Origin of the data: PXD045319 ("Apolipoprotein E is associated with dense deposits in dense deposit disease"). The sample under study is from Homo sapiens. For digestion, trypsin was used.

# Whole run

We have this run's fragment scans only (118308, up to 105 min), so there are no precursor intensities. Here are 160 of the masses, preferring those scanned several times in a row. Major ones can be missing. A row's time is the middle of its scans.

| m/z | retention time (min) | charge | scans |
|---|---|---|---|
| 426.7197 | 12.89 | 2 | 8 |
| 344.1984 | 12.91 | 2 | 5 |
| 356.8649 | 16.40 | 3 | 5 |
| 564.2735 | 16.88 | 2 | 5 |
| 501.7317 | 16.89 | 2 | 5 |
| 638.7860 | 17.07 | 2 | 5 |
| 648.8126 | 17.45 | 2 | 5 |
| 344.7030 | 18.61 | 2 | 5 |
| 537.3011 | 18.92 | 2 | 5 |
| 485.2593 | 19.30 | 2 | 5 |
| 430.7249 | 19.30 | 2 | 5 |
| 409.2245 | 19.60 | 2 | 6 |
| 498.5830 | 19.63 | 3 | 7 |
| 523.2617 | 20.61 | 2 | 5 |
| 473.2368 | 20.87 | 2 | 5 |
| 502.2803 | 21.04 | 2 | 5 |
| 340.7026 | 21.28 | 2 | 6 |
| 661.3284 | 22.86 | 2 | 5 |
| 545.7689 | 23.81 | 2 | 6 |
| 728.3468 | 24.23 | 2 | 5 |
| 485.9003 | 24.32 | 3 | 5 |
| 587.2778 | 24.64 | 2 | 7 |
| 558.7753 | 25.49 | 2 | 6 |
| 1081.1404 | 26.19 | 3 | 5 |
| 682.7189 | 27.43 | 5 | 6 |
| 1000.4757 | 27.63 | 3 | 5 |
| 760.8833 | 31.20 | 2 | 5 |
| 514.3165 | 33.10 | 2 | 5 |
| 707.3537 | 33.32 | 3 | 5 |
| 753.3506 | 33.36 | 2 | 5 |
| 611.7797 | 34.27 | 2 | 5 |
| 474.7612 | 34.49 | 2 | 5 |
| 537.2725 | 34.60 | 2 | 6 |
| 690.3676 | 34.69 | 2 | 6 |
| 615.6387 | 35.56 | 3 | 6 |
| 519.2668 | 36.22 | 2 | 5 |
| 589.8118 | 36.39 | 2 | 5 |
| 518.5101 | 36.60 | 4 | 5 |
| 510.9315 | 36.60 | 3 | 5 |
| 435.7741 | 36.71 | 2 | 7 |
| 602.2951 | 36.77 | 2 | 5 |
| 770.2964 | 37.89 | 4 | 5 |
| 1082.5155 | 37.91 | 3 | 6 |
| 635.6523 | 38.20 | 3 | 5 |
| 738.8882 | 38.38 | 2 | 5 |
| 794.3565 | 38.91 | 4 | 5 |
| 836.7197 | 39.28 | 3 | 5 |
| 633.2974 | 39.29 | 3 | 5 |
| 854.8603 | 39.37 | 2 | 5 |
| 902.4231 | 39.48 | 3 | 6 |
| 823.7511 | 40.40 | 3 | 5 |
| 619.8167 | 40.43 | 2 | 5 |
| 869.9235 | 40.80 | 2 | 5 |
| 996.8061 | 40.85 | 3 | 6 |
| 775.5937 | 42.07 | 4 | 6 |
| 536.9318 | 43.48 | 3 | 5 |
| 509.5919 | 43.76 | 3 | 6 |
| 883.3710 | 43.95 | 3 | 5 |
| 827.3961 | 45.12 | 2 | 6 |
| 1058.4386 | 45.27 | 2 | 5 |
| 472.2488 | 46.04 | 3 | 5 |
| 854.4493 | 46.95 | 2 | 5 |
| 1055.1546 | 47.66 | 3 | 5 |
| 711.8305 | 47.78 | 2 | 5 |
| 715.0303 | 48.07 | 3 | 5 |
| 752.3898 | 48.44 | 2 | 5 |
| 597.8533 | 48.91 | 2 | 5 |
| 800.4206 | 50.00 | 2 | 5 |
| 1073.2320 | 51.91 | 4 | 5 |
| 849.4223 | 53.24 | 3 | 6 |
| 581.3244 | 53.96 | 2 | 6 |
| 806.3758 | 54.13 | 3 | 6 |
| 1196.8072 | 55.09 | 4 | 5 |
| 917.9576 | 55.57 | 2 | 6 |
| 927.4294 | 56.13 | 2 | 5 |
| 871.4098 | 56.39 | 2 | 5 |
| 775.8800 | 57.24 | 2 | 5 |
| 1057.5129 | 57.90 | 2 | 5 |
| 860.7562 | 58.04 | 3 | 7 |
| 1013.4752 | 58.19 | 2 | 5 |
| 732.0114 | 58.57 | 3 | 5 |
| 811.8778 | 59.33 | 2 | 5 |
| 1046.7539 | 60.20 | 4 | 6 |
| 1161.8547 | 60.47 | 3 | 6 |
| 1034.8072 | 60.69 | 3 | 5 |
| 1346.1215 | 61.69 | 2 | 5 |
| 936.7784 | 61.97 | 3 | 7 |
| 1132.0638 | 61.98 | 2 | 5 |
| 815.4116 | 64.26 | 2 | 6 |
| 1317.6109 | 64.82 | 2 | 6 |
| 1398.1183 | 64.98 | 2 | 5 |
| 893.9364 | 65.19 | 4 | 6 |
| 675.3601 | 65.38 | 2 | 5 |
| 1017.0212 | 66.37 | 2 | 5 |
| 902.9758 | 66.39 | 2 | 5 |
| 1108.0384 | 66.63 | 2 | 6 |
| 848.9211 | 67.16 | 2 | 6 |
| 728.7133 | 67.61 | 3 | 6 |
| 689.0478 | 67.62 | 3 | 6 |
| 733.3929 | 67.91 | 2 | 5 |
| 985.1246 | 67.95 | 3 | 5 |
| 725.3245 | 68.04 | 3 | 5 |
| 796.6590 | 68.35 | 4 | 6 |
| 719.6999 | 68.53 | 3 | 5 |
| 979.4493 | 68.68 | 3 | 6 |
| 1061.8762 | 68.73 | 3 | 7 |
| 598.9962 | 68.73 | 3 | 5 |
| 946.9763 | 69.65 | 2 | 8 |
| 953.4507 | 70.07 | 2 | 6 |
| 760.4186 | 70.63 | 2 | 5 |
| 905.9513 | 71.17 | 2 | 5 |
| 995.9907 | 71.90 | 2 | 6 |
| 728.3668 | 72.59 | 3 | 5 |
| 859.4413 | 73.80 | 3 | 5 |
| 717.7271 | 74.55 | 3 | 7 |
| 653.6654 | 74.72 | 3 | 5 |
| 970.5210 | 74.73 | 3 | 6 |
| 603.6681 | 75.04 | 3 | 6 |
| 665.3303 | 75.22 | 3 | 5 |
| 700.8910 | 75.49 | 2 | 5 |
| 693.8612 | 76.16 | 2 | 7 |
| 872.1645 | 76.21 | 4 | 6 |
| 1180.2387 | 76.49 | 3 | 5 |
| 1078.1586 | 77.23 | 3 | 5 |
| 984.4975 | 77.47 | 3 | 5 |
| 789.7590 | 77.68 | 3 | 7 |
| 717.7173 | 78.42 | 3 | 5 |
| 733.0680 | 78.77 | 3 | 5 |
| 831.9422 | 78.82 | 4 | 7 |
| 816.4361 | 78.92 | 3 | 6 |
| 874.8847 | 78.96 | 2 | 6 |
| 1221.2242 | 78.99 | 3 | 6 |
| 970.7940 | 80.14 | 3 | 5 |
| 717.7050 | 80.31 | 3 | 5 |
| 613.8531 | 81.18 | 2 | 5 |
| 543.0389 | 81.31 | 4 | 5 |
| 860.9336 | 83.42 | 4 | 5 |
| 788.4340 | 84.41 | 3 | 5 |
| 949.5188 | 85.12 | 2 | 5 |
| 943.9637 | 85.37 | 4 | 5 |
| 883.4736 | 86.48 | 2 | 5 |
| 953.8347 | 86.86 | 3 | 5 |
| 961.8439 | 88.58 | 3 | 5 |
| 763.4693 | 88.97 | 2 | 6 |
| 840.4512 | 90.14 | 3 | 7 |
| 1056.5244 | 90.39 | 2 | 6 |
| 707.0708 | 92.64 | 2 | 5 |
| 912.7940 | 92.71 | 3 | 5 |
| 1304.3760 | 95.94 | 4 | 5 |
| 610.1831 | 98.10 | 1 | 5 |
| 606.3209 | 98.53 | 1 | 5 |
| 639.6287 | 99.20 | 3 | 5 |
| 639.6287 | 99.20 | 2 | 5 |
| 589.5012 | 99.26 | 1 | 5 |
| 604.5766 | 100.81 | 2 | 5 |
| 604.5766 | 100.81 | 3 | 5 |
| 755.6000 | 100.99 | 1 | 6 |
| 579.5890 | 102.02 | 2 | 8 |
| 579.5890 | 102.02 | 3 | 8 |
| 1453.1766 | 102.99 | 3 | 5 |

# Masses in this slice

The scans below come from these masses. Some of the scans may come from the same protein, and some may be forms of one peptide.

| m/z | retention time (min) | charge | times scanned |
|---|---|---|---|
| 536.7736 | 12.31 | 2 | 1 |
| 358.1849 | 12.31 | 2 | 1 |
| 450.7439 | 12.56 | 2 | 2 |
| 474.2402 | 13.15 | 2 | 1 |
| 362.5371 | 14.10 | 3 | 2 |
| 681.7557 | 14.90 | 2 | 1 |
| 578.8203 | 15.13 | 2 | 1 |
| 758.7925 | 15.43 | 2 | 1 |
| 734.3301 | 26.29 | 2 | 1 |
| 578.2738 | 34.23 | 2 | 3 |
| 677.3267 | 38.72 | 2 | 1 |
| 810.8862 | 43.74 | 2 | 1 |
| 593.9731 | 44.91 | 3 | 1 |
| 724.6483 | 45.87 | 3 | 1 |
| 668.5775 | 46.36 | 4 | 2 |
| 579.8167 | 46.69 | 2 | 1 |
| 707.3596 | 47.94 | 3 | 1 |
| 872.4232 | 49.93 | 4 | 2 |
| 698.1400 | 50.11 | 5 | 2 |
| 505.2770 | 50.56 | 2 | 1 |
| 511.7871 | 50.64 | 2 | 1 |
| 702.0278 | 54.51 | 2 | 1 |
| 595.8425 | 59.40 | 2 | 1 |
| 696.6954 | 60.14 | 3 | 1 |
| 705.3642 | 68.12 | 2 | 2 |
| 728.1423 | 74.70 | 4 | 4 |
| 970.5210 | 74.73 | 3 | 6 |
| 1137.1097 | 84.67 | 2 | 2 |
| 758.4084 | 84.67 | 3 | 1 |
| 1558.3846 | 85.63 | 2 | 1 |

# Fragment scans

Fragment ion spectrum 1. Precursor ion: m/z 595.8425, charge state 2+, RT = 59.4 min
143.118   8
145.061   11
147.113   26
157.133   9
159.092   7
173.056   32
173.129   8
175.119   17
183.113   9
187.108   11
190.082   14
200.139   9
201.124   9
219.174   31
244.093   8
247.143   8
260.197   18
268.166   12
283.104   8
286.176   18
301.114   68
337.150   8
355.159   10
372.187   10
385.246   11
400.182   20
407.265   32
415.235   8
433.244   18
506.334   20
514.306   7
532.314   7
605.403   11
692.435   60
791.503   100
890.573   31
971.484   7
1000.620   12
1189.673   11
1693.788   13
Suggested sequence: GDQVVSVVFIK - almost certain
Source protein: Basement membrane-specific heparan sulfate proteoglycan core protein (HSPG2, P98160)
Fragment assignments:
ion	m/z
y1	147.113
y2	260.197
y3	407.265
y4	506.334
y5	605.403
y6	692.435
y7	791.503
y8	890.573
b2	173.056
b3	301.114
b4	400.182
y9-H2O	1000.620
b3-H2O	283.104
a2	145.061
a4	372.187
internal-VS	187.108
internal-DQ	244.093
internal-VF	247.143
internal-VVS-H2O	268.166
internal-VVS	286.176
internal-VVSV	385.246
internal-SVVF	433.244

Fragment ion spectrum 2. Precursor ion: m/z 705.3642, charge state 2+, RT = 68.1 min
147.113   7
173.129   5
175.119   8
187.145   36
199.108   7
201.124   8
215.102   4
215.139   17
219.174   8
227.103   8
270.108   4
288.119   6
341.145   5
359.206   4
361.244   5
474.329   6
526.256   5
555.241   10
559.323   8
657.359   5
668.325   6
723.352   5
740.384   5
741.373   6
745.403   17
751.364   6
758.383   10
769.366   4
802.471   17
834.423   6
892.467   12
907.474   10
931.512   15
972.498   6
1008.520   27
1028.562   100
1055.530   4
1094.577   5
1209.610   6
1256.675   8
Suggested sequence: LSGPYFWSLPSR - almost certain
Source protein: Basement membrane-specific heparan sulfate proteoglycan core protein (HSPG2, P98160)
Fragment assignments:
ion	m/z
y1	175.119
y3	359.206
y5	559.323
y6	745.403
y7	892.467
y8	1055.530
y10	1209.610
b2	201.124
a2	173.129

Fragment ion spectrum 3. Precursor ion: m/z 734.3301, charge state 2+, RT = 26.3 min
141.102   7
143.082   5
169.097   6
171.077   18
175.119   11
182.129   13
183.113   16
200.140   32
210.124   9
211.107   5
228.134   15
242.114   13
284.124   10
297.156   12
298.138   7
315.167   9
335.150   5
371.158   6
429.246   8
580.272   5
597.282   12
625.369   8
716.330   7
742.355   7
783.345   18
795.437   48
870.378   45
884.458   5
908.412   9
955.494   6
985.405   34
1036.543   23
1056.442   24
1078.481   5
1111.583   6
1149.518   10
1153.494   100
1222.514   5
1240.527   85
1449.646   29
Suggested sequence: QVSPADSGEYVC(cam)R - almost certain
Source protein: Basement membrane-specific heparan sulfate proteoglycan core protein (HSPG2, P98160)
Fragment assignments:
ion	m/z
y1	175.119
y2	335.150
y4	597.282
y6	783.345
y7	870.378
y8	985.405
y9	1056.442
y10	1153.494
y11	1240.527
b2	228.134
b3	315.167
y11-H2O	1222.514
b2-H2O	210.124
b2-NH3	211.107
b3-H2O	297.156
b3-NH3	298.138
b6-H2O	580.272
a2	200.140
internal-PA-CO	141.102
internal-PA	169.097
internal-PAD	284.124
internal-SPAD	371.158

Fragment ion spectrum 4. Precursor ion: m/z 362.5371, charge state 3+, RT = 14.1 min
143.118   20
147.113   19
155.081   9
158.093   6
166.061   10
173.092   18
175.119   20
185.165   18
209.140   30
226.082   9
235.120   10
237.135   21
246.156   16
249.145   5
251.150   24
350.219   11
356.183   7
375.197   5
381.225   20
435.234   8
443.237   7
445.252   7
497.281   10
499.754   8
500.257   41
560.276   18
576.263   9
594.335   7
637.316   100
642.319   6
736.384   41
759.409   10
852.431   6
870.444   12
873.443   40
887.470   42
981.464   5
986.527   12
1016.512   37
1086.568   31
Suggested sequence: VLHVHGGGGPR - almost certain
Source protein: Basement membrane-specific heparan sulfate proteoglycan core protein (HSPG2, P98160)
Fragment assignments:
ion	m/z
y1	175.119
y5	443.237
y6	500.257
y7	637.316
y8	736.384
y9	873.443
y10	986.527
b3	350.219
y1-NH3	158.093
a2	185.165
internal-GP	155.081
internal-HV-CO	209.140
internal-HV	237.135
internal-LH	251.150

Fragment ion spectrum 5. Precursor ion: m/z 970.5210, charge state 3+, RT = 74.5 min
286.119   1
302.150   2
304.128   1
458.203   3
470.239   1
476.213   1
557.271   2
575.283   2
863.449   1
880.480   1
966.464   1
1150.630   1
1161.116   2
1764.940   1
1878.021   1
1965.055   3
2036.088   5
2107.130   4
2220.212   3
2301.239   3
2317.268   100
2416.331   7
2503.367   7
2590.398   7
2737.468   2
Suggested sequence: ATFSSVPLAASISAVSLEVAQPGPSNRPR - highly likely
Source protein: Basement membrane-specific heparan sulfate proteoglycan core protein (HSPG2, P98160)
Fragment assignments:
ion	m/z
y8	880.480
y17	1764.940
y18	1878.021
y19	1965.055
y20	2036.088
y21	2107.130
y22	2220.212
y23	2317.268
y24	2416.331
y25	2503.367
y26	2590.398
y27	2737.468
y8-NH3	863.449
y23-NH3(2+)	1150.630
b3-H2O	302.150
b5-H2O	476.213
b6-H2O	575.283

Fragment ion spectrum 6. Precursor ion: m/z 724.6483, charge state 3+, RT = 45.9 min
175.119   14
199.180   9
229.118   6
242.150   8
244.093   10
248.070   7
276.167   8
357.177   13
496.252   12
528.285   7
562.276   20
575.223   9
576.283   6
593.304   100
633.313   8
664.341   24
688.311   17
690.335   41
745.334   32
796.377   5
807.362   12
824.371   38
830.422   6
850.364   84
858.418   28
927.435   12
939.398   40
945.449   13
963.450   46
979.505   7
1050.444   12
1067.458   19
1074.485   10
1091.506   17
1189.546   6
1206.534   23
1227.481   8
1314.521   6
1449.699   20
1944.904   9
Suggested sequence: C(cam)PPGYIGLSC(cam)QDC(cam)APGYTR - almost certain
Source protein: Basement membrane-specific heparan sulfate proteoglycan core protein (HSPG2, P98160)
Fragment assignments:
ion	m/z
y1	175.119
y2	276.167
y4	496.252
y5	593.304
y6	664.341
y7	824.371
y8	939.398
y9	1067.458
y10	1227.481
y11	1314.521
b5	575.223
b6	688.311
b7	745.334
b8	858.418
b9	945.449
y5-NH3	576.283
b9-H2O	927.435
a8	830.422
internal-QD	244.093
internal-SC(cam)	248.070
internal-PPGYI	528.285
Another precursor seems to contribute: GALDQLC(cam)GAGGLC(cam)R/2 at m/z 724.34, with b3 242.150, b4 357.177, y5 562.276, y6 633.313, y7 690.335, y8 850.364, y9 963.450, y10 1091.506, y11 1206.534

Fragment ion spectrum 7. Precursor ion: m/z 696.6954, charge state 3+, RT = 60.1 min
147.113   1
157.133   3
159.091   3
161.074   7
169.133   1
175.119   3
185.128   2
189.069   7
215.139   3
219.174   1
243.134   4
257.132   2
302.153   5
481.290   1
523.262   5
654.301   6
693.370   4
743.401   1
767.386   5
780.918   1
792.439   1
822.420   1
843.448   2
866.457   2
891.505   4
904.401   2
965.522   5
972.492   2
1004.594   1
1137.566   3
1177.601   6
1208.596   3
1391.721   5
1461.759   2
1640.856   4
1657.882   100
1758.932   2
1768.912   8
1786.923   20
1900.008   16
Suggested sequence: GMLEPVQRPDVVLMGAGYR - almost certain
Source protein: Basement membrane-specific heparan sulfate proteoglycan core protein (HSPG2, P98160)
Fragment assignments:
ion	m/z
y1	175.119
y5	523.262
y6	654.301
y7	767.386
y8	866.457
y9	965.522
y11	1177.601
y13	1461.759
y14(2+)	780.918
y15	1657.882
y16	1786.923
y17	1900.008
b2	189.069
b3	302.153
y15-NH3	1640.856
y16-H2O	1768.912
a2	161.074
internal-LE-CO	215.139
internal-LE	243.134
internal-PVQR	481.290
internal-PVQRPD	693.370

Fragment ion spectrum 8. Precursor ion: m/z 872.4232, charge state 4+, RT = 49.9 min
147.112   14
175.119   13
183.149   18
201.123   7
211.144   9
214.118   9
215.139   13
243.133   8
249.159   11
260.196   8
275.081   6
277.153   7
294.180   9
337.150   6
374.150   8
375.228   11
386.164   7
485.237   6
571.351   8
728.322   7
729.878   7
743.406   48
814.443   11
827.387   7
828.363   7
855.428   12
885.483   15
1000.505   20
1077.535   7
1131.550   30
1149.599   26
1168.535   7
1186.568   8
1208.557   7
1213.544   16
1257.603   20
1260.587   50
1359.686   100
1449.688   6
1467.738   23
Suggested sequence: IESSSSHVAEGETLDLNC(cam)VVPGQAHAQVTWHK - about even
Source protein: Basement membrane-specific heparan sulfate proteoglycan core protein (HSPG2, P98160), if the peptide is right
Fragment assignments:
ion	m/z
y1	147.112
y12	1359.686
y13(2+)	729.878
b2	243.133
b7	728.322
b8	827.387
b12	1213.544
b28-H2O(2+)	1449.688
a2	215.139
internal-NC(cam)V	374.150

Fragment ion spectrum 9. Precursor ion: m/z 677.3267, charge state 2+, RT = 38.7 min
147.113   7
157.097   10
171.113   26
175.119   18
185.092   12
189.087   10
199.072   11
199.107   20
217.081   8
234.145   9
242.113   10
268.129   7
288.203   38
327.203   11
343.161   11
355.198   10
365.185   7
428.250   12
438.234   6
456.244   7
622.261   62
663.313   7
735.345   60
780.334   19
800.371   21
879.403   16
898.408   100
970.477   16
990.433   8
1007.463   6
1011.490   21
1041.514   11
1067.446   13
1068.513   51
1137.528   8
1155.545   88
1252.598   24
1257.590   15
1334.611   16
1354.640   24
Suggested sequence: TPSGLYLGTC(cam)ER - almost certain
Source protein: Basement membrane-specific heparan sulfate proteoglycan core protein (HSPG2, P98160)
Fragment assignments:
ion	m/z
y1	175.119
y5	622.261
y6	735.345
y7	898.408
y8	1011.490
y9	1068.513
y10	1155.545
y11	1252.598
b2	199.107
b4	343.161
b5	456.244
y10-H2O	1137.528
b3-H2O	268.129
b5-H2O	438.234
a2	171.113
a5	428.250
internal-PS-CO	157.097
internal-PS	185.092
internal-PSG	242.113
internal-PSGL	355.198
Another precursor seems to contribute: DTEQVDNWMSK/2 at m/z 676.79, with y1 147.113, b2 217.081, y2 234.145, y3 365.185, y6 780.334, y7 879.403, y8 1007.463

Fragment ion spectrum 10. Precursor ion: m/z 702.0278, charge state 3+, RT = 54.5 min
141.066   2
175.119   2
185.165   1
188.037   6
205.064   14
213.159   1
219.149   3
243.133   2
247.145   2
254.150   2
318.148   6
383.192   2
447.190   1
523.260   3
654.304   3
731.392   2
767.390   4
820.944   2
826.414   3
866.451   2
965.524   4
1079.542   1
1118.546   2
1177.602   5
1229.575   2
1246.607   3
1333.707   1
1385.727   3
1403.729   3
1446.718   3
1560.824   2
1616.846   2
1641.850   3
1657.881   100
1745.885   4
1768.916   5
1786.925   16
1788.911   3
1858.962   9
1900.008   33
Against scan 7, the neutral mass is about 16.00 Da heavier. Shared peaks include that scan's y6, y7, y8, y9, y11, y15, y16 and y17. Moved by the same mass: scan 7's b2 to 205.064, b3 to 318.148.
Suggested sequence: GM(ox)LEPVQRPDVVLMGAGYR - almost certain
Source protein: Basement membrane-specific heparan sulfate proteoglycan core protein (HSPG2, P98160)
Fragment assignments:
ion	m/z
y1	175.119
y5	523.260
y6	654.304
y7	767.390
y8	866.451
y9	965.524
y11	1177.602
y12	1333.707
y13(2+)	731.392
y14	1560.824
y15	1657.881
y16	1786.925
y17	1900.008
b2	205.064
b3	318.148
b4	447.190
y16-H2O	1768.916
b2-CH4SO	141.066
b3-CH4SO	254.150
b4-CH4SO	383.192
internal-VL-CO	185.165
internal-VL	213.159
internal-LE	243.133

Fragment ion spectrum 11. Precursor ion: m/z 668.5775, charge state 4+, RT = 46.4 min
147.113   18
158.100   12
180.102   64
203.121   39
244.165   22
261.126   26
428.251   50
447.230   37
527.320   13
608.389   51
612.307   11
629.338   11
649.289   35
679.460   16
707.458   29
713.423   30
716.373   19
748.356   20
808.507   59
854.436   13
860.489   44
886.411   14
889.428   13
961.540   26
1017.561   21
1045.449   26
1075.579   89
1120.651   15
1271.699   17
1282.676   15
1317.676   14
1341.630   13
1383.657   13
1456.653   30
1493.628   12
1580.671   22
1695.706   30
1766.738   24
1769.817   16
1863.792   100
Suggested sequence: LRIPQVTPADSGEYVC(cam)HVSN(deam)GAGSR - highly likely
Source protein: Basement membrane-specific heparan sulfate proteoglycan core protein (HSPG2, P98160)
Fragment assignments:
ion	m/z
y5	447.230
y7	649.289
y8	748.356
y10	1045.449
y14	1493.628
y15	1580.671
y16	1695.706
y17	1766.738
y18	1863.792
b5	608.389
b6	707.458
b7	808.507
a6	679.460

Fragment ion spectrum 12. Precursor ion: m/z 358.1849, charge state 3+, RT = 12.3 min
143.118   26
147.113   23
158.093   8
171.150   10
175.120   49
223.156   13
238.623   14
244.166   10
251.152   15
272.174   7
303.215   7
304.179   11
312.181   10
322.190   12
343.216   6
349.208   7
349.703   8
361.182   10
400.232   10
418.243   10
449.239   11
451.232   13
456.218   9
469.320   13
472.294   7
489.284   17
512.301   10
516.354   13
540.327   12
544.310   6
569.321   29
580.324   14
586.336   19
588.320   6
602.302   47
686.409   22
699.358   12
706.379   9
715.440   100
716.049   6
Suggested sequence: HQTHGSHLR - more likely than not
Source protein: Basement membrane-specific heparan sulfate proteoglycan core protein (HSPG2, P98160), if the peptide is right
Fragment assignments:
ion	m/z
y1	175.120
y4	512.301
y5	569.321
y6	706.379
y1-NH3	158.093

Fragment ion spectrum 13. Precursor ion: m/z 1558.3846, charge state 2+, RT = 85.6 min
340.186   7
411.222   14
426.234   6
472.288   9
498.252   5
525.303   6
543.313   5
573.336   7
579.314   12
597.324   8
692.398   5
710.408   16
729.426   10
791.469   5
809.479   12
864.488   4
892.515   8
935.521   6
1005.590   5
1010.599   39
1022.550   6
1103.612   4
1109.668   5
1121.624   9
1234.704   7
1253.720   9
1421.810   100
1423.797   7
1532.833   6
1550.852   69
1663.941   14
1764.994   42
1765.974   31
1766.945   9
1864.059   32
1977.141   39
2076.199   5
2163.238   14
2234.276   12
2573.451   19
Suggested sequence: VLGSSVPLEASVLVTIEPAGSVPALGVTPTVR - almost certain
Source protein: Basement membrane-specific heparan sulfate proteoglycan core protein (HSPG2, P98160)
Fragment assignments:
ion	m/z
y4	472.288
y5	573.336
y7	729.426
y10	1010.599
y11	1109.668
y13	1253.720
y15	1421.810
y16	1550.852
y17	1663.941
y18	1764.994
y19	1864.059
y20	1977.141
y21	2076.199
y22	2163.238
y23	2234.276
y26	2573.451
y29(2+)	1423.797
b6	543.313
y16-H2O	1532.833
b5-H2O	426.234
b6-H2O	525.303
b9-H2O	864.488
b10-H2O	935.521
b11-H2O	1022.550
b12-H2O	1121.624
b13-H2O	1234.704
internal-PLE	340.186
internal-PLEA	411.222
internal-PLEASV	597.324

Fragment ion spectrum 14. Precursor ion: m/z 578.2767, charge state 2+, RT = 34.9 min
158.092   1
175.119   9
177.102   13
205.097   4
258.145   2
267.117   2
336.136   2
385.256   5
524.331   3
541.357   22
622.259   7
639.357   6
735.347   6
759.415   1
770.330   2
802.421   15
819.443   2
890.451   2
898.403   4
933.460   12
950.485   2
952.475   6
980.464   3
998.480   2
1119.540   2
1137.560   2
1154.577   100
Compared with scan 9, this peptide measures about 198.10 Da lighter. The peaks in common include scan 9's y1, y5, y6 and y7. Moved by the same mass: that scan's b5 to 258.145 (b3 here).
Suggested sequence: SGLYLGTC(cam)ER - highly likely
Source protein: Basement membrane-specific heparan sulfate proteoglycan core protein (HSPG2, P98160)
Fragment assignments:
ion	m/z
y1	175.119
y5	622.259
y6	735.347
y7	898.403
b3	258.145
y1-NH3	158.092

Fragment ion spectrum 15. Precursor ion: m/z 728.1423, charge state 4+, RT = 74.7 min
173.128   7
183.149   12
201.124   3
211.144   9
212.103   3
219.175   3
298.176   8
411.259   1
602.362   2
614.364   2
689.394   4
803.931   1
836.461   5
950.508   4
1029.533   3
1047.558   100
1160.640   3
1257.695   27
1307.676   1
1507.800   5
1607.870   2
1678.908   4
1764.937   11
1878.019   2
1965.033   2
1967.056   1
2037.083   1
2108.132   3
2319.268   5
Same neutral mass as scan 5, at another charge and at about the same time. Shared peaks include that scan's y17, y18 and y19.
Suggested sequence: ATFSSVPLAASISAVSLEVAQPGPSNRPR - about even
Source protein: Basement membrane-specific heparan sulfate proteoglycan core protein (HSPG2, P98160), if the peptide is right
Fragment assignments:
ion	m/z
y12	1307.676
y14	1507.800
y15(2+)	803.931
y17	1764.937
y18	1878.019
y19	1965.033
y11-H2O	1160.640

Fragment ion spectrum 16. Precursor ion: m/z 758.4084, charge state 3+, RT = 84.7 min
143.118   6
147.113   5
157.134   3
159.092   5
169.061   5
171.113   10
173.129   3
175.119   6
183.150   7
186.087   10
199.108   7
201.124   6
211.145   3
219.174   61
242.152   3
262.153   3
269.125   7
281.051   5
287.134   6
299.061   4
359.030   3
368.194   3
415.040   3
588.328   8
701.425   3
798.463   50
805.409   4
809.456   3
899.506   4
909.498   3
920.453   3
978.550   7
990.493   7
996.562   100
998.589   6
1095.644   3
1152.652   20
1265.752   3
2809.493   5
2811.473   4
Suggested sequence: QTVTFTC(cam)VAIGVPTPIINWR - highly likely
Source protein: Basement membrane-specific heparan sulfate proteoglycan core protein (HSPG2, P98160)
Fragment assignments:
ion	m/z
y1	175.119
y4	588.328
y6	798.463
y7	899.506
y8	996.562
y9	1095.644
y10	1152.652
y11	1265.752
y8-H2O	978.550
internal-VA-CO	143.118
internal-VA	171.113
internal-TV-CO	173.129
internal-PI-CO	183.150
internal-PT	199.108
internal-TV	201.124
internal-PI	211.145
internal-AIG	242.152
immonium W	159.092

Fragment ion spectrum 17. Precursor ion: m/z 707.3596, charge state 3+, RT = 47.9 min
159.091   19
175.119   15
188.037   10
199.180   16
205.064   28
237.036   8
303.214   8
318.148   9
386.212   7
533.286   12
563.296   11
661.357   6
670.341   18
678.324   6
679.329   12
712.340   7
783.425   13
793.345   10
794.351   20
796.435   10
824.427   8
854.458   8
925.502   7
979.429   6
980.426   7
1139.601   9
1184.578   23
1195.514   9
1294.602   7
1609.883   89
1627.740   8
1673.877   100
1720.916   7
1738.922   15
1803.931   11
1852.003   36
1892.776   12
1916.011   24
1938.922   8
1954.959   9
Against scan 10, this peptide measures about 16.00 Da heavier. Recurring here: that scan's b2, b3 and y1. Moved by the same mass: scan 10's y15 to 1673.877, y17 to 1916.011.
Suggested sequence: GM(ox)LEPVQRPDVVLM(ox)GAGYR - about even
Source protein: Basement membrane-specific heparan sulfate proteoglycan core protein (HSPG2, P98160), if the peptide is right
Fragment assignments:
ion	m/z
y1	175.119
y15	1673.877
y17	1916.011
b2	205.064
b3	318.148
y15-CH4SO	1609.883
y16-CH4SO	1738.922
y17-CH4SO	1852.003

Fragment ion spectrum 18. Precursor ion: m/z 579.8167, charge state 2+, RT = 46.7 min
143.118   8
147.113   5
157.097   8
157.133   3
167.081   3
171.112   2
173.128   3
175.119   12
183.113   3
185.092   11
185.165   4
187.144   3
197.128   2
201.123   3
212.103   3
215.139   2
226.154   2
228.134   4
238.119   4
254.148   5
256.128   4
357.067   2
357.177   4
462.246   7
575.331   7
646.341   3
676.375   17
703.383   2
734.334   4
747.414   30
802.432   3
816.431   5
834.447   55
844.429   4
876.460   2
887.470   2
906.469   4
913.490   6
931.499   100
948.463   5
Suggested sequence: AGVPSATITWR - almost certain
Source protein: Basement membrane-specific heparan sulfate proteoglycan core protein (HSPG2, P98160)
Fragment assignments:
ion	m/z
y1	175.119
y3	462.246
y4	575.331
y5	676.375
y6	747.414
y7	834.447
y8	931.499
b3	228.134
y7-H2O	816.431
y8-H2O	913.490
internal-GV	157.097
internal-PS-H2O	167.081
internal-PS	185.092
internal-TI-CO	187.144
internal-VP	197.128
internal-TI	215.139
internal-PSA-H2O	238.119
internal-GVP	254.148
internal-PSA	256.128
internal-PSAT	357.177

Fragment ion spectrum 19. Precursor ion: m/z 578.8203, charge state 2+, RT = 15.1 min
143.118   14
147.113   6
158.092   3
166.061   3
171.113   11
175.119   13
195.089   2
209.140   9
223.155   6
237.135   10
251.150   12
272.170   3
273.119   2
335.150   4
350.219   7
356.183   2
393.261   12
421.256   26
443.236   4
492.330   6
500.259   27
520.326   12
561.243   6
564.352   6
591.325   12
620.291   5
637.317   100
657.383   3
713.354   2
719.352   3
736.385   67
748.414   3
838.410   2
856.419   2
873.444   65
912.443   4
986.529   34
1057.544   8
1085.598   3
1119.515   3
Compared with scan 4, the neutral mass is about 71.04 Da heavier. The peaks in common include that scan's y1, y5, y6, y7, y8, y9 and y10. Moved by the same mass: scan 4's b3 to 421.256 (b4 here).
Suggested sequence: AVLHVHGGGGPR - almost certain
Source protein: Basement membrane-specific heparan sulfate proteoglycan core protein (HSPG2, P98160)
Fragment assignments:
ion	m/z
y1	175.119
y2	272.170
y5	443.236
y6	500.259
y7	637.317
y8	736.385
y9	873.444
y10	986.529
y11	1085.598
b2	171.113
b4	421.256
b5	520.326
b6	657.383
y1-NH3	158.092
y7-NH3	620.291
y8-NH3	719.352
y9-NH3	856.419
a2	143.118
a4	393.261
a5	492.330
internal-HG	195.089
internal-HV-CO	209.140
internal-LH-CO	223.155
internal-HV	237.135
internal-LH	251.150
internal-VLH	350.219

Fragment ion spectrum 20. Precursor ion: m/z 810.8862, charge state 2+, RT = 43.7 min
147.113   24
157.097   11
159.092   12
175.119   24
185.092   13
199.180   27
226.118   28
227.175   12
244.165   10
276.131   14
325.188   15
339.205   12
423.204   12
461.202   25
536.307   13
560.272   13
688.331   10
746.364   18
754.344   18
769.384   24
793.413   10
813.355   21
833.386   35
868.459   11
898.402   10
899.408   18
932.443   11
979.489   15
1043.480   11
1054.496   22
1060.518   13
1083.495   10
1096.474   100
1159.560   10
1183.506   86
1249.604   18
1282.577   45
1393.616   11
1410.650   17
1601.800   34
Suggested sequence: LPQVSPADSGEYVCR - almost certain
Source protein: Basement membrane-specific heparan sulfate proteoglycan core protein (HSPG2, P98160)
Fragment assignments:
ion	m/z
y1	175.119
y7	813.355
y10	1096.474
y11	1183.506
y12	1282.577
y13	1410.650
y14(2+)	754.344
b3	339.205
y13-NH3	1393.616
internal-PQV	325.188

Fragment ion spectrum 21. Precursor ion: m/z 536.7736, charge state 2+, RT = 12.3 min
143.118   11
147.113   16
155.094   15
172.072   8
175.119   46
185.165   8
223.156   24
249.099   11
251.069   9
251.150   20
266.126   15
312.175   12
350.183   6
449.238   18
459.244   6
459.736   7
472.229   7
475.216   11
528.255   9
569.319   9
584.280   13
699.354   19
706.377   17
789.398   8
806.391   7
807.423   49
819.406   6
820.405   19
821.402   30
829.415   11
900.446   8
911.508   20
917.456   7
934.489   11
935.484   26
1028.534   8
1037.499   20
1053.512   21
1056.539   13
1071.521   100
Suggested sequence: HQTHGSHLR - almost certain
Source protein: Basement membrane-specific heparan sulfate proteoglycan core protein (HSPG2, P98160)
Fragment assignments:
ion	m/z
y1	175.119
y5	569.319
y6	706.377
y7	807.423
y8	935.484
b2	266.126
y8-H2O(2+)	459.244
y8-NH3(2+)	459.736
b2-NH3	249.099

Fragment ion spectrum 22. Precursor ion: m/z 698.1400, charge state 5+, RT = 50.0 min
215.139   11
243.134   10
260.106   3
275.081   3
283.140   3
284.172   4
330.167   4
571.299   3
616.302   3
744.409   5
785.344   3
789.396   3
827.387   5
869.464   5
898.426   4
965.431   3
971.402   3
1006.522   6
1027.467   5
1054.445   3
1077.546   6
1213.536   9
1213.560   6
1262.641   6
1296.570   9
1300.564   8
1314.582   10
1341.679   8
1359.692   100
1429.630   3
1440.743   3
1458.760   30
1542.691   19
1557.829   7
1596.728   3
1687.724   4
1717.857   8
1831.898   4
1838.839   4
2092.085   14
Suggested sequence: IESSSSHVAEGETLDLNC(cam)VVPGQAHAQVTWHK - almost certain
Source protein: Basement membrane-specific heparan sulfate proteoglycan core protein (HSPG2, P98160)
Fragment assignments:
ion	m/z
y2	284.172
y4	571.299
y7	869.464
y8	1006.522
y11	1262.641
y12	1359.692
y13	1458.760
y14	1557.829
y15	1717.857
y16	1831.898
b2	243.134
b3	330.167
b8	827.387
b9	898.426
b10	1027.467
b12	1213.536
b13	1314.582
b15	1542.691
b18(2+)	965.431
y12-H2O	1341.679
y13-H2O	1440.743
b13-H2O	1296.570
a2	215.139
internal-C(cam)V	260.106
internal-NC(cam)	275.081
internal-PGQ	283.140

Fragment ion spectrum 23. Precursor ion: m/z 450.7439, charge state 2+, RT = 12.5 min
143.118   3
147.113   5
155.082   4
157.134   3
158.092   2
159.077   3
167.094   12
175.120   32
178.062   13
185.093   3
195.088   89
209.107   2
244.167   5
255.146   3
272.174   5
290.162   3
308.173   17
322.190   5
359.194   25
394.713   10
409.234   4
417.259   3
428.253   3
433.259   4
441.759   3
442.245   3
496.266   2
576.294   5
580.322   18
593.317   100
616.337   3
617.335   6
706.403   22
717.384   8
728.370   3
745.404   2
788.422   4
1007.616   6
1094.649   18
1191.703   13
Suggested sequence: GHIPSHPR - almost certain
Source protein: Basement membrane-specific heparan sulfate proteoglycan core protein (HSPG2, P98160)
Fragment assignments:
ion	m/z
y1	175.120
y2	272.174
y3	409.234
y4	496.266
y5	593.317
y6	706.403
b2	195.088
b3	308.173
y1-NH3	158.092
y2-NH3	255.146
y5-NH3	576.294
b3-H2O	290.162
a2	167.094
internal-PS	185.093

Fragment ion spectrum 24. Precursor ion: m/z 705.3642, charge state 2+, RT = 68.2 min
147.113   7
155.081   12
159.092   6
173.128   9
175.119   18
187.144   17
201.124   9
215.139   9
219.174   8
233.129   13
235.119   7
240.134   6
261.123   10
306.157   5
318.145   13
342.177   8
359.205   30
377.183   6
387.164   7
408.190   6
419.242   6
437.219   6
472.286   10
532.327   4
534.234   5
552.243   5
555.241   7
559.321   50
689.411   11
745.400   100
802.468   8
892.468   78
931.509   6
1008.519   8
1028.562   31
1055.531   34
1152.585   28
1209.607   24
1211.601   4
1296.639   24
Same precursor as scan 2 and at about the same time. Recurring here: scan 2's b2, y1, y3, y5, y6, y7, y8 and y10.
Suggested sequence: LSGPYFWSLPSR - almost certain
Source protein: Basement membrane-specific heparan sulfate proteoglycan core protein (HSPG2, P98160)
Fragment assignments:
ion	m/z
y1	175.119
y3	359.205
y4	472.286
y5	559.321
y6	745.400
y7	892.468
y8	1055.531
y9	1152.585
y10	1209.607
y11	1296.639
b2	201.124
y3-NH3	342.177
b3-H2O	240.134
a2	173.128
internal-GP	155.081
internal-PY-CO	233.129
internal-PY	261.123
internal-GPY	318.145
internal-PYF	408.190
immonium W	159.092

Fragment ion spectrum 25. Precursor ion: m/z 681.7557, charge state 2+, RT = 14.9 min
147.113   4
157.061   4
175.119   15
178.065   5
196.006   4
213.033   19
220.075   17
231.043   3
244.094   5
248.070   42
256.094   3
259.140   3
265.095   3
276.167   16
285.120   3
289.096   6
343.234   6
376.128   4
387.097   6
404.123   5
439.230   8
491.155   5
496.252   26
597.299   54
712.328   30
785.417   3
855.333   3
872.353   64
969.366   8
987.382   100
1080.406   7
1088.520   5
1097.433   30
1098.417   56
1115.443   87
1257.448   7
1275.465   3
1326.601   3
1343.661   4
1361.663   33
Suggested sequence: SC(cam)QDC(cam)DTGYTR - almost certain
Source protein: Basement membrane-specific heparan sulfate proteoglycan core protein (HSPG2, P98160)
Fragment assignments:
ion	m/z
y1	175.119
y2	276.167
y3	439.230
y4	496.252
y5	597.299
y6	712.328
y7	872.353
y8	987.382
y9	1115.443
y10	1275.465
b2	248.070
b3	376.128
b4	491.155
y2-NH3	259.140
y7-NH3	855.333
y8-H2O	969.366
y9-H2O	1097.433
y9-NH3	1098.417
a2	220.075
internal-QD	244.094
internal-C(cam)Q	289.096
internal-C(cam)QD	404.123

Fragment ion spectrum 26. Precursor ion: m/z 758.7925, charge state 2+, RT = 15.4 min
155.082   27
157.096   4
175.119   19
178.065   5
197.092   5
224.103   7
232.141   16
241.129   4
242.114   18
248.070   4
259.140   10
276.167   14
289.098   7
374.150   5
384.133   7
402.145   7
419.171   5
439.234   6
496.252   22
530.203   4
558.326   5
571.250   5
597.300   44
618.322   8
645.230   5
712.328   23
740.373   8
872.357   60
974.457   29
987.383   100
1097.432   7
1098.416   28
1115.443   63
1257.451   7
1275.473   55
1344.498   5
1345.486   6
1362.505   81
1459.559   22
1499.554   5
Relative to scan 25, the neutral mass is about 154.07 Da heavier. Recurring here: that scan's y3, y4, y5, y6, y7, y8, y9 and y10. Moved by the same mass: that scan's b2 to 402.145 (b4 here), b3 to 530.203 (b5 here), b4 to 645.230 (b6 here).
Suggested sequence: GPSC(cam)QDC(cam)DTGYTR - almost certain
Source protein: Basement membrane-specific heparan sulfate proteoglycan core protein (HSPG2, P98160)
Fragment assignments:
ion	m/z
y1	175.119
y2	276.167
y3	439.234
y4	496.252
y5	597.300
y6	712.328
y7	872.357
y8	987.383
y9	1115.443
y10	1275.473
y11	1362.505
y12	1459.559
b2	155.082
b3	242.114
b4	402.145
b5	530.203
b6	645.230
y2-NH3	259.140
y9-H2O	1097.432
y9-NH3	1098.416
y11-H2O	1344.498
y11-NH3	1345.486
b3-H2O	224.103
b4-H2O	384.133
a4	374.150
internal-SC(cam)	248.070
internal-C(cam)Q	289.098

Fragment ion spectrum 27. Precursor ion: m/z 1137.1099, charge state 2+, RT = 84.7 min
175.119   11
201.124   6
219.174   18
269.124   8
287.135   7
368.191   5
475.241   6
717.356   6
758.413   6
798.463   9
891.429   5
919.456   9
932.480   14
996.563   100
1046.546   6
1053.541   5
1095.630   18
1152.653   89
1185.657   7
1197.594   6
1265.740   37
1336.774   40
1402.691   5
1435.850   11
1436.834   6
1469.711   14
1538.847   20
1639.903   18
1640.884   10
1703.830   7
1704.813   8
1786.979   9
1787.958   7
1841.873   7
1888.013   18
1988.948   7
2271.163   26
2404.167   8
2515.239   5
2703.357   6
Same neutral mass as scan 16, at another charge and at about the same time. A modification may sit on another residue here, which would move the fragments between the two sites. Shared peaks include that scan's y1, y6, y8, y9, y10 and y11.
Suggested sequence: GQTVTFTCVAIGVPTPIINWR - almost certain
Source protein: Basement membrane-specific heparan sulfate proteoglycan core protein (HSPG2, P98160)
Fragment assignments:
ion	m/z
y1	175.119
y3	475.241
y6	798.463
y8	996.563
y9	1095.630
y10	1152.653
y11	1265.740
y12	1336.774
y13	1435.850
y14	1538.847
y15	1639.903
y16	1786.979
y17	1888.013
b3	287.135
b3-H2O	269.124
b4-H2O	368.191
b7-H2O	717.356
internal-TV	201.124

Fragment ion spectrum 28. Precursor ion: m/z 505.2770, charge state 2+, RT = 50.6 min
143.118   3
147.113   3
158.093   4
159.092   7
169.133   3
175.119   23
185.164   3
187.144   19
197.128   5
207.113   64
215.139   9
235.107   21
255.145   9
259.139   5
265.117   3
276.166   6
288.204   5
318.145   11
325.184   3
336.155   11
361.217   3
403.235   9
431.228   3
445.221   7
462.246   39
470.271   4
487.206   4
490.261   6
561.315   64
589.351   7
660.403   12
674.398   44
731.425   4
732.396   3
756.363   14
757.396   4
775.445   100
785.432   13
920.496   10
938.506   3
Suggested sequence: AYTLVWTR - almost certain
Source protein: Basement membrane-specific heparan sulfate proteoglycan core protein (HSPG2, P98160)
Fragment assignments:
ion	m/z
y1	175.119
y2	276.166
y3	462.246
y4	561.315
y5	674.398
y6	775.445
y7	938.506
b2	235.107
b3	336.155
y1-NH3	158.093
y2-NH3	259.139
y3-NH3	445.221
y7-H2O	920.496
b3-H2O	318.145
b4-H2O	431.228
a2	207.113
internal-TL-CO	187.144
internal-TL-H2O	197.128
internal-TL	215.139
internal-YT	265.117
immonium W	159.092

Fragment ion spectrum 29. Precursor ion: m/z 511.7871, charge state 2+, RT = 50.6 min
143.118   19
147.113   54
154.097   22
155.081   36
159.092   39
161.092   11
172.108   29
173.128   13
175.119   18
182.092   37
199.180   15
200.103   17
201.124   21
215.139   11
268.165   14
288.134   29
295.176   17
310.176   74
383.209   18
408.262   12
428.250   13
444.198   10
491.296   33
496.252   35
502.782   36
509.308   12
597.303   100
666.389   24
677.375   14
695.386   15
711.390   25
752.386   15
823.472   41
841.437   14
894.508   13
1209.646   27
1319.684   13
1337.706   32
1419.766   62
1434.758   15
Suggested sequence: QAIITWYK - almost certain
Source protein: Basement membrane-specific heparan sulfate proteoglycan core protein (HSPG2, P98160)
Fragment assignments:
ion	m/z
y1	147.113
y2	310.176
y3	496.252
y4	597.303
y6	823.472
y7	894.508
b2	200.103
b2-H2O	182.092
b3-H2O	295.176
b4-H2O	408.262
b5-H2O	509.308
b6-H2O	695.386
a2	172.108
prec-H2O(2+)	502.782
internal-IT	215.139
internal-TW	288.134
immonium W	159.092

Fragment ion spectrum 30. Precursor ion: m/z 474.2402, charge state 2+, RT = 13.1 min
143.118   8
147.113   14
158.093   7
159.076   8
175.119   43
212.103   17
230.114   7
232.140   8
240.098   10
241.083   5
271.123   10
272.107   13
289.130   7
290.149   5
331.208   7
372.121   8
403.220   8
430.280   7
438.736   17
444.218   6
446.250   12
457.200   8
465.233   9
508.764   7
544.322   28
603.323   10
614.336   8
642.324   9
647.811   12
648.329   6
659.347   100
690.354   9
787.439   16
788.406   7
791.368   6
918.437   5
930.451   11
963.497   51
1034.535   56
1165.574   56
Suggested sequence: C(cam)KN(deam)NVVGR - almost certain
Source protein: Basement membrane-specific heparan sulfate proteoglycan core protein (HSPG2, P98160)
Fragment assignments:
ion	m/z
y1	175.119
y2	232.140
y3	331.208
y4	430.280
y5	544.322
y6	659.347
y7	787.439
b2	289.130
y1-NH3	158.093
y6-NH3	642.324
b2-H2O	271.123
b2-NH3	272.107
prec-H2O(2+)	465.233

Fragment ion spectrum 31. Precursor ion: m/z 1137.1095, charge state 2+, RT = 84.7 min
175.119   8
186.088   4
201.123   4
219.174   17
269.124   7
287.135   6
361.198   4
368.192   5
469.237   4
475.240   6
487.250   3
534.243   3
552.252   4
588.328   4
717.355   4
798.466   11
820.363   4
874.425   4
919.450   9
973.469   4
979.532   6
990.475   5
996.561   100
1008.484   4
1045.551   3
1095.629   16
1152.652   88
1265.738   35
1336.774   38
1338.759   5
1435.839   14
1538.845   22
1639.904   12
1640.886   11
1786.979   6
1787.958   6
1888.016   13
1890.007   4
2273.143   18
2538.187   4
The same precursor as scan 27 and at about the same time. Shared peaks include that scan's y10, y11, y12, y13, y14, y15, y16 and y17.
Suggested sequence: GQTVTFTCVAIGVPTPIINWR - almost certain
Source protein: Basement membrane-specific heparan sulfate proteoglycan core protein (HSPG2, P98160)
Fragment assignments:
ion	m/z
y1	175.119
y2	361.198
y3	475.240
y4	588.328
y6	798.466
y8	996.561
y9	1095.629
y10	1152.652
y11	1265.738
y12	1336.774
y13	1435.839
y14	1538.845
y15	1639.904
y16	1786.979
y17	1888.016
b2	186.088
b3	287.135
b5	487.250
b10	1008.484
y8-NH3	979.532
b3-H2O	269.124
b4-H2O	368.192
b5-H2O	469.237
b7-H2O	717.355
b8-H2O	820.363
b10-H2O	990.475
internal-TV	201.123

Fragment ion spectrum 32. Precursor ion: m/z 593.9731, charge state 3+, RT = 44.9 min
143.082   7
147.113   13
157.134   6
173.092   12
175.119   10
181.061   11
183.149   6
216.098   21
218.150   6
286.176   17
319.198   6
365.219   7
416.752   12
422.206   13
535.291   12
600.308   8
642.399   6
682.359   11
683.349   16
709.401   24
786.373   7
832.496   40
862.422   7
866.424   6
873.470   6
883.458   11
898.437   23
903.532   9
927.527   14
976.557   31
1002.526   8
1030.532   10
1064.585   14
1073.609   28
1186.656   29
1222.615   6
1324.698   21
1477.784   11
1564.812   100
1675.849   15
Suggested sequence: SQSVRPGADVTFICTAK - almost certain
Source protein: Basement membrane-specific heparan sulfate proteoglycan core protein (HSPG2, P98160)
Fragment assignments:
ion	m/z
y1	147.113
y2	218.150
y3	319.198
y4	422.206
y5	535.291
y6	682.359
y12	1222.615
y14	1477.784
y15	1564.812
b2	216.098
b9	898.437
y16-NH3	1675.849

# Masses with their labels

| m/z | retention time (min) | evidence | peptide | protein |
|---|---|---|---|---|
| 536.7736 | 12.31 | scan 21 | HQTHGSHLR | HSPG2 |
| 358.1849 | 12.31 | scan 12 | HQTHGSHLR (uncertain) | HSPG2, if the peptide is right |
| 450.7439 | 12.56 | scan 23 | GHIPSHPR | HSPG2 |
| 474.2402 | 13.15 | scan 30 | C(cam)KN(deam)NVVGR | HSPG2 |
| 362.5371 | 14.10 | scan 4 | VLHVHGGGGPR | HSPG2 |
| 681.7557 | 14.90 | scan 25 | SC(cam)QDC(cam)DTGYTR | HSPG2 |
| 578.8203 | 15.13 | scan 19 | AVLHVHGGGGPR | HSPG2 |
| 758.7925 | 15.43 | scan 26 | GPSC(cam)QDC(cam)DTGYTR | HSPG2 |
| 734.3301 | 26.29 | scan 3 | QVSPADSGEYVC(cam)R | HSPG2 |
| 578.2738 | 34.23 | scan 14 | SGLYLGTC(cam)ER | HSPG2 |
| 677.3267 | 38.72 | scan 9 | TPSGLYLGTC(cam)ER | HSPG2 |
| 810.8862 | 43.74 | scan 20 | LPQVSPADSGEYVCR | HSPG2 |
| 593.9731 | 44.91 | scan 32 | SQSVRPGADVTFICTAK | HSPG2 |
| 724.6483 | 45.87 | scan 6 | C(cam)PPGYIGLSC(cam)QDC(cam)APGYTR | HSPG2 |
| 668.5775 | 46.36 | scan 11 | LRIPQVTPADSGEYVC(cam)HVSN(deam)GAGSR | HSPG2 |
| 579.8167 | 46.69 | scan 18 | AGVPSATITWR | HSPG2 |
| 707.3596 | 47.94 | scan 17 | GM(ox)LEPVQRPDVVLM(ox)GAGYR (uncertain) | HSPG2, if the peptide is right |
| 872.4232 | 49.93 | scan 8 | IESSSSHVAEGETLDLNC(cam)VVPGQAHAQVTWHK (uncertain) | HSPG2, if the peptide is right |
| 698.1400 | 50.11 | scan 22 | IESSSSHVAEGETLDLNC(cam)VVPGQAHAQVTWHK | HSPG2 |
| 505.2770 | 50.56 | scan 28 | AYTLVWTR | HSPG2 |
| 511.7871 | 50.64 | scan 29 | QAIITWYK | HSPG2 |
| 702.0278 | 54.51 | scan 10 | GM(ox)LEPVQRPDVVLMGAGYR | HSPG2 |
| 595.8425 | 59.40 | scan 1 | GDQVVSVVFIK | HSPG2 |
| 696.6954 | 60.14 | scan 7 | GMLEPVQRPDVVLMGAGYR | HSPG2 |
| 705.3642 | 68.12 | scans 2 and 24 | LSGPYFWSLPSR | HSPG2 |
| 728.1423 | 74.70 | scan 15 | ATFSSVPLAASISAVSLEVAQPGPSNRPR (uncertain) | HSPG2, if the peptide is right |
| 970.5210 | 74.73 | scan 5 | ATFSSVPLAASISAVSLEVAQPGPSNRPR | HSPG2 |
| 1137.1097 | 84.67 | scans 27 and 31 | GQTVTFTCVAIGVPTPIINWR | HSPG2 |
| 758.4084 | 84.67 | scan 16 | QTVTFTC(cam)VAIGVPTPIINWR | HSPG2 |
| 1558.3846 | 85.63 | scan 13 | VLGSSVPLEASVLVTIEPAGSVPALGVTPTVR | HSPG2 |

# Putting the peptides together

- Scans 1, 2, 3, 4, 5, 6, 7, 9, 10, 11, 13, 14, 16, 18, 19, 20, 21, 22, 23, 24, 25, 26, 27, 28, 29, 30, 31 and 32: 25 peptides of Basement membrane-specific heparan sulfate proteoglycan core protein (HSPG2, P98160). These scans cover residues 128-138, 421-441, 445-452, 625-643, 894-901, 985-996, 1134-1158, 1495-1523, 1532-1550, 1780-1796, 1801-1808, 1946-1957, 1980-1990, 2104-2118, 2409-2440, 2585-2609, 2658-2665, 2674-2682 and 2731-2762 of its 4391 residues. Scans 8, 12, 15 and 17 may belong here too.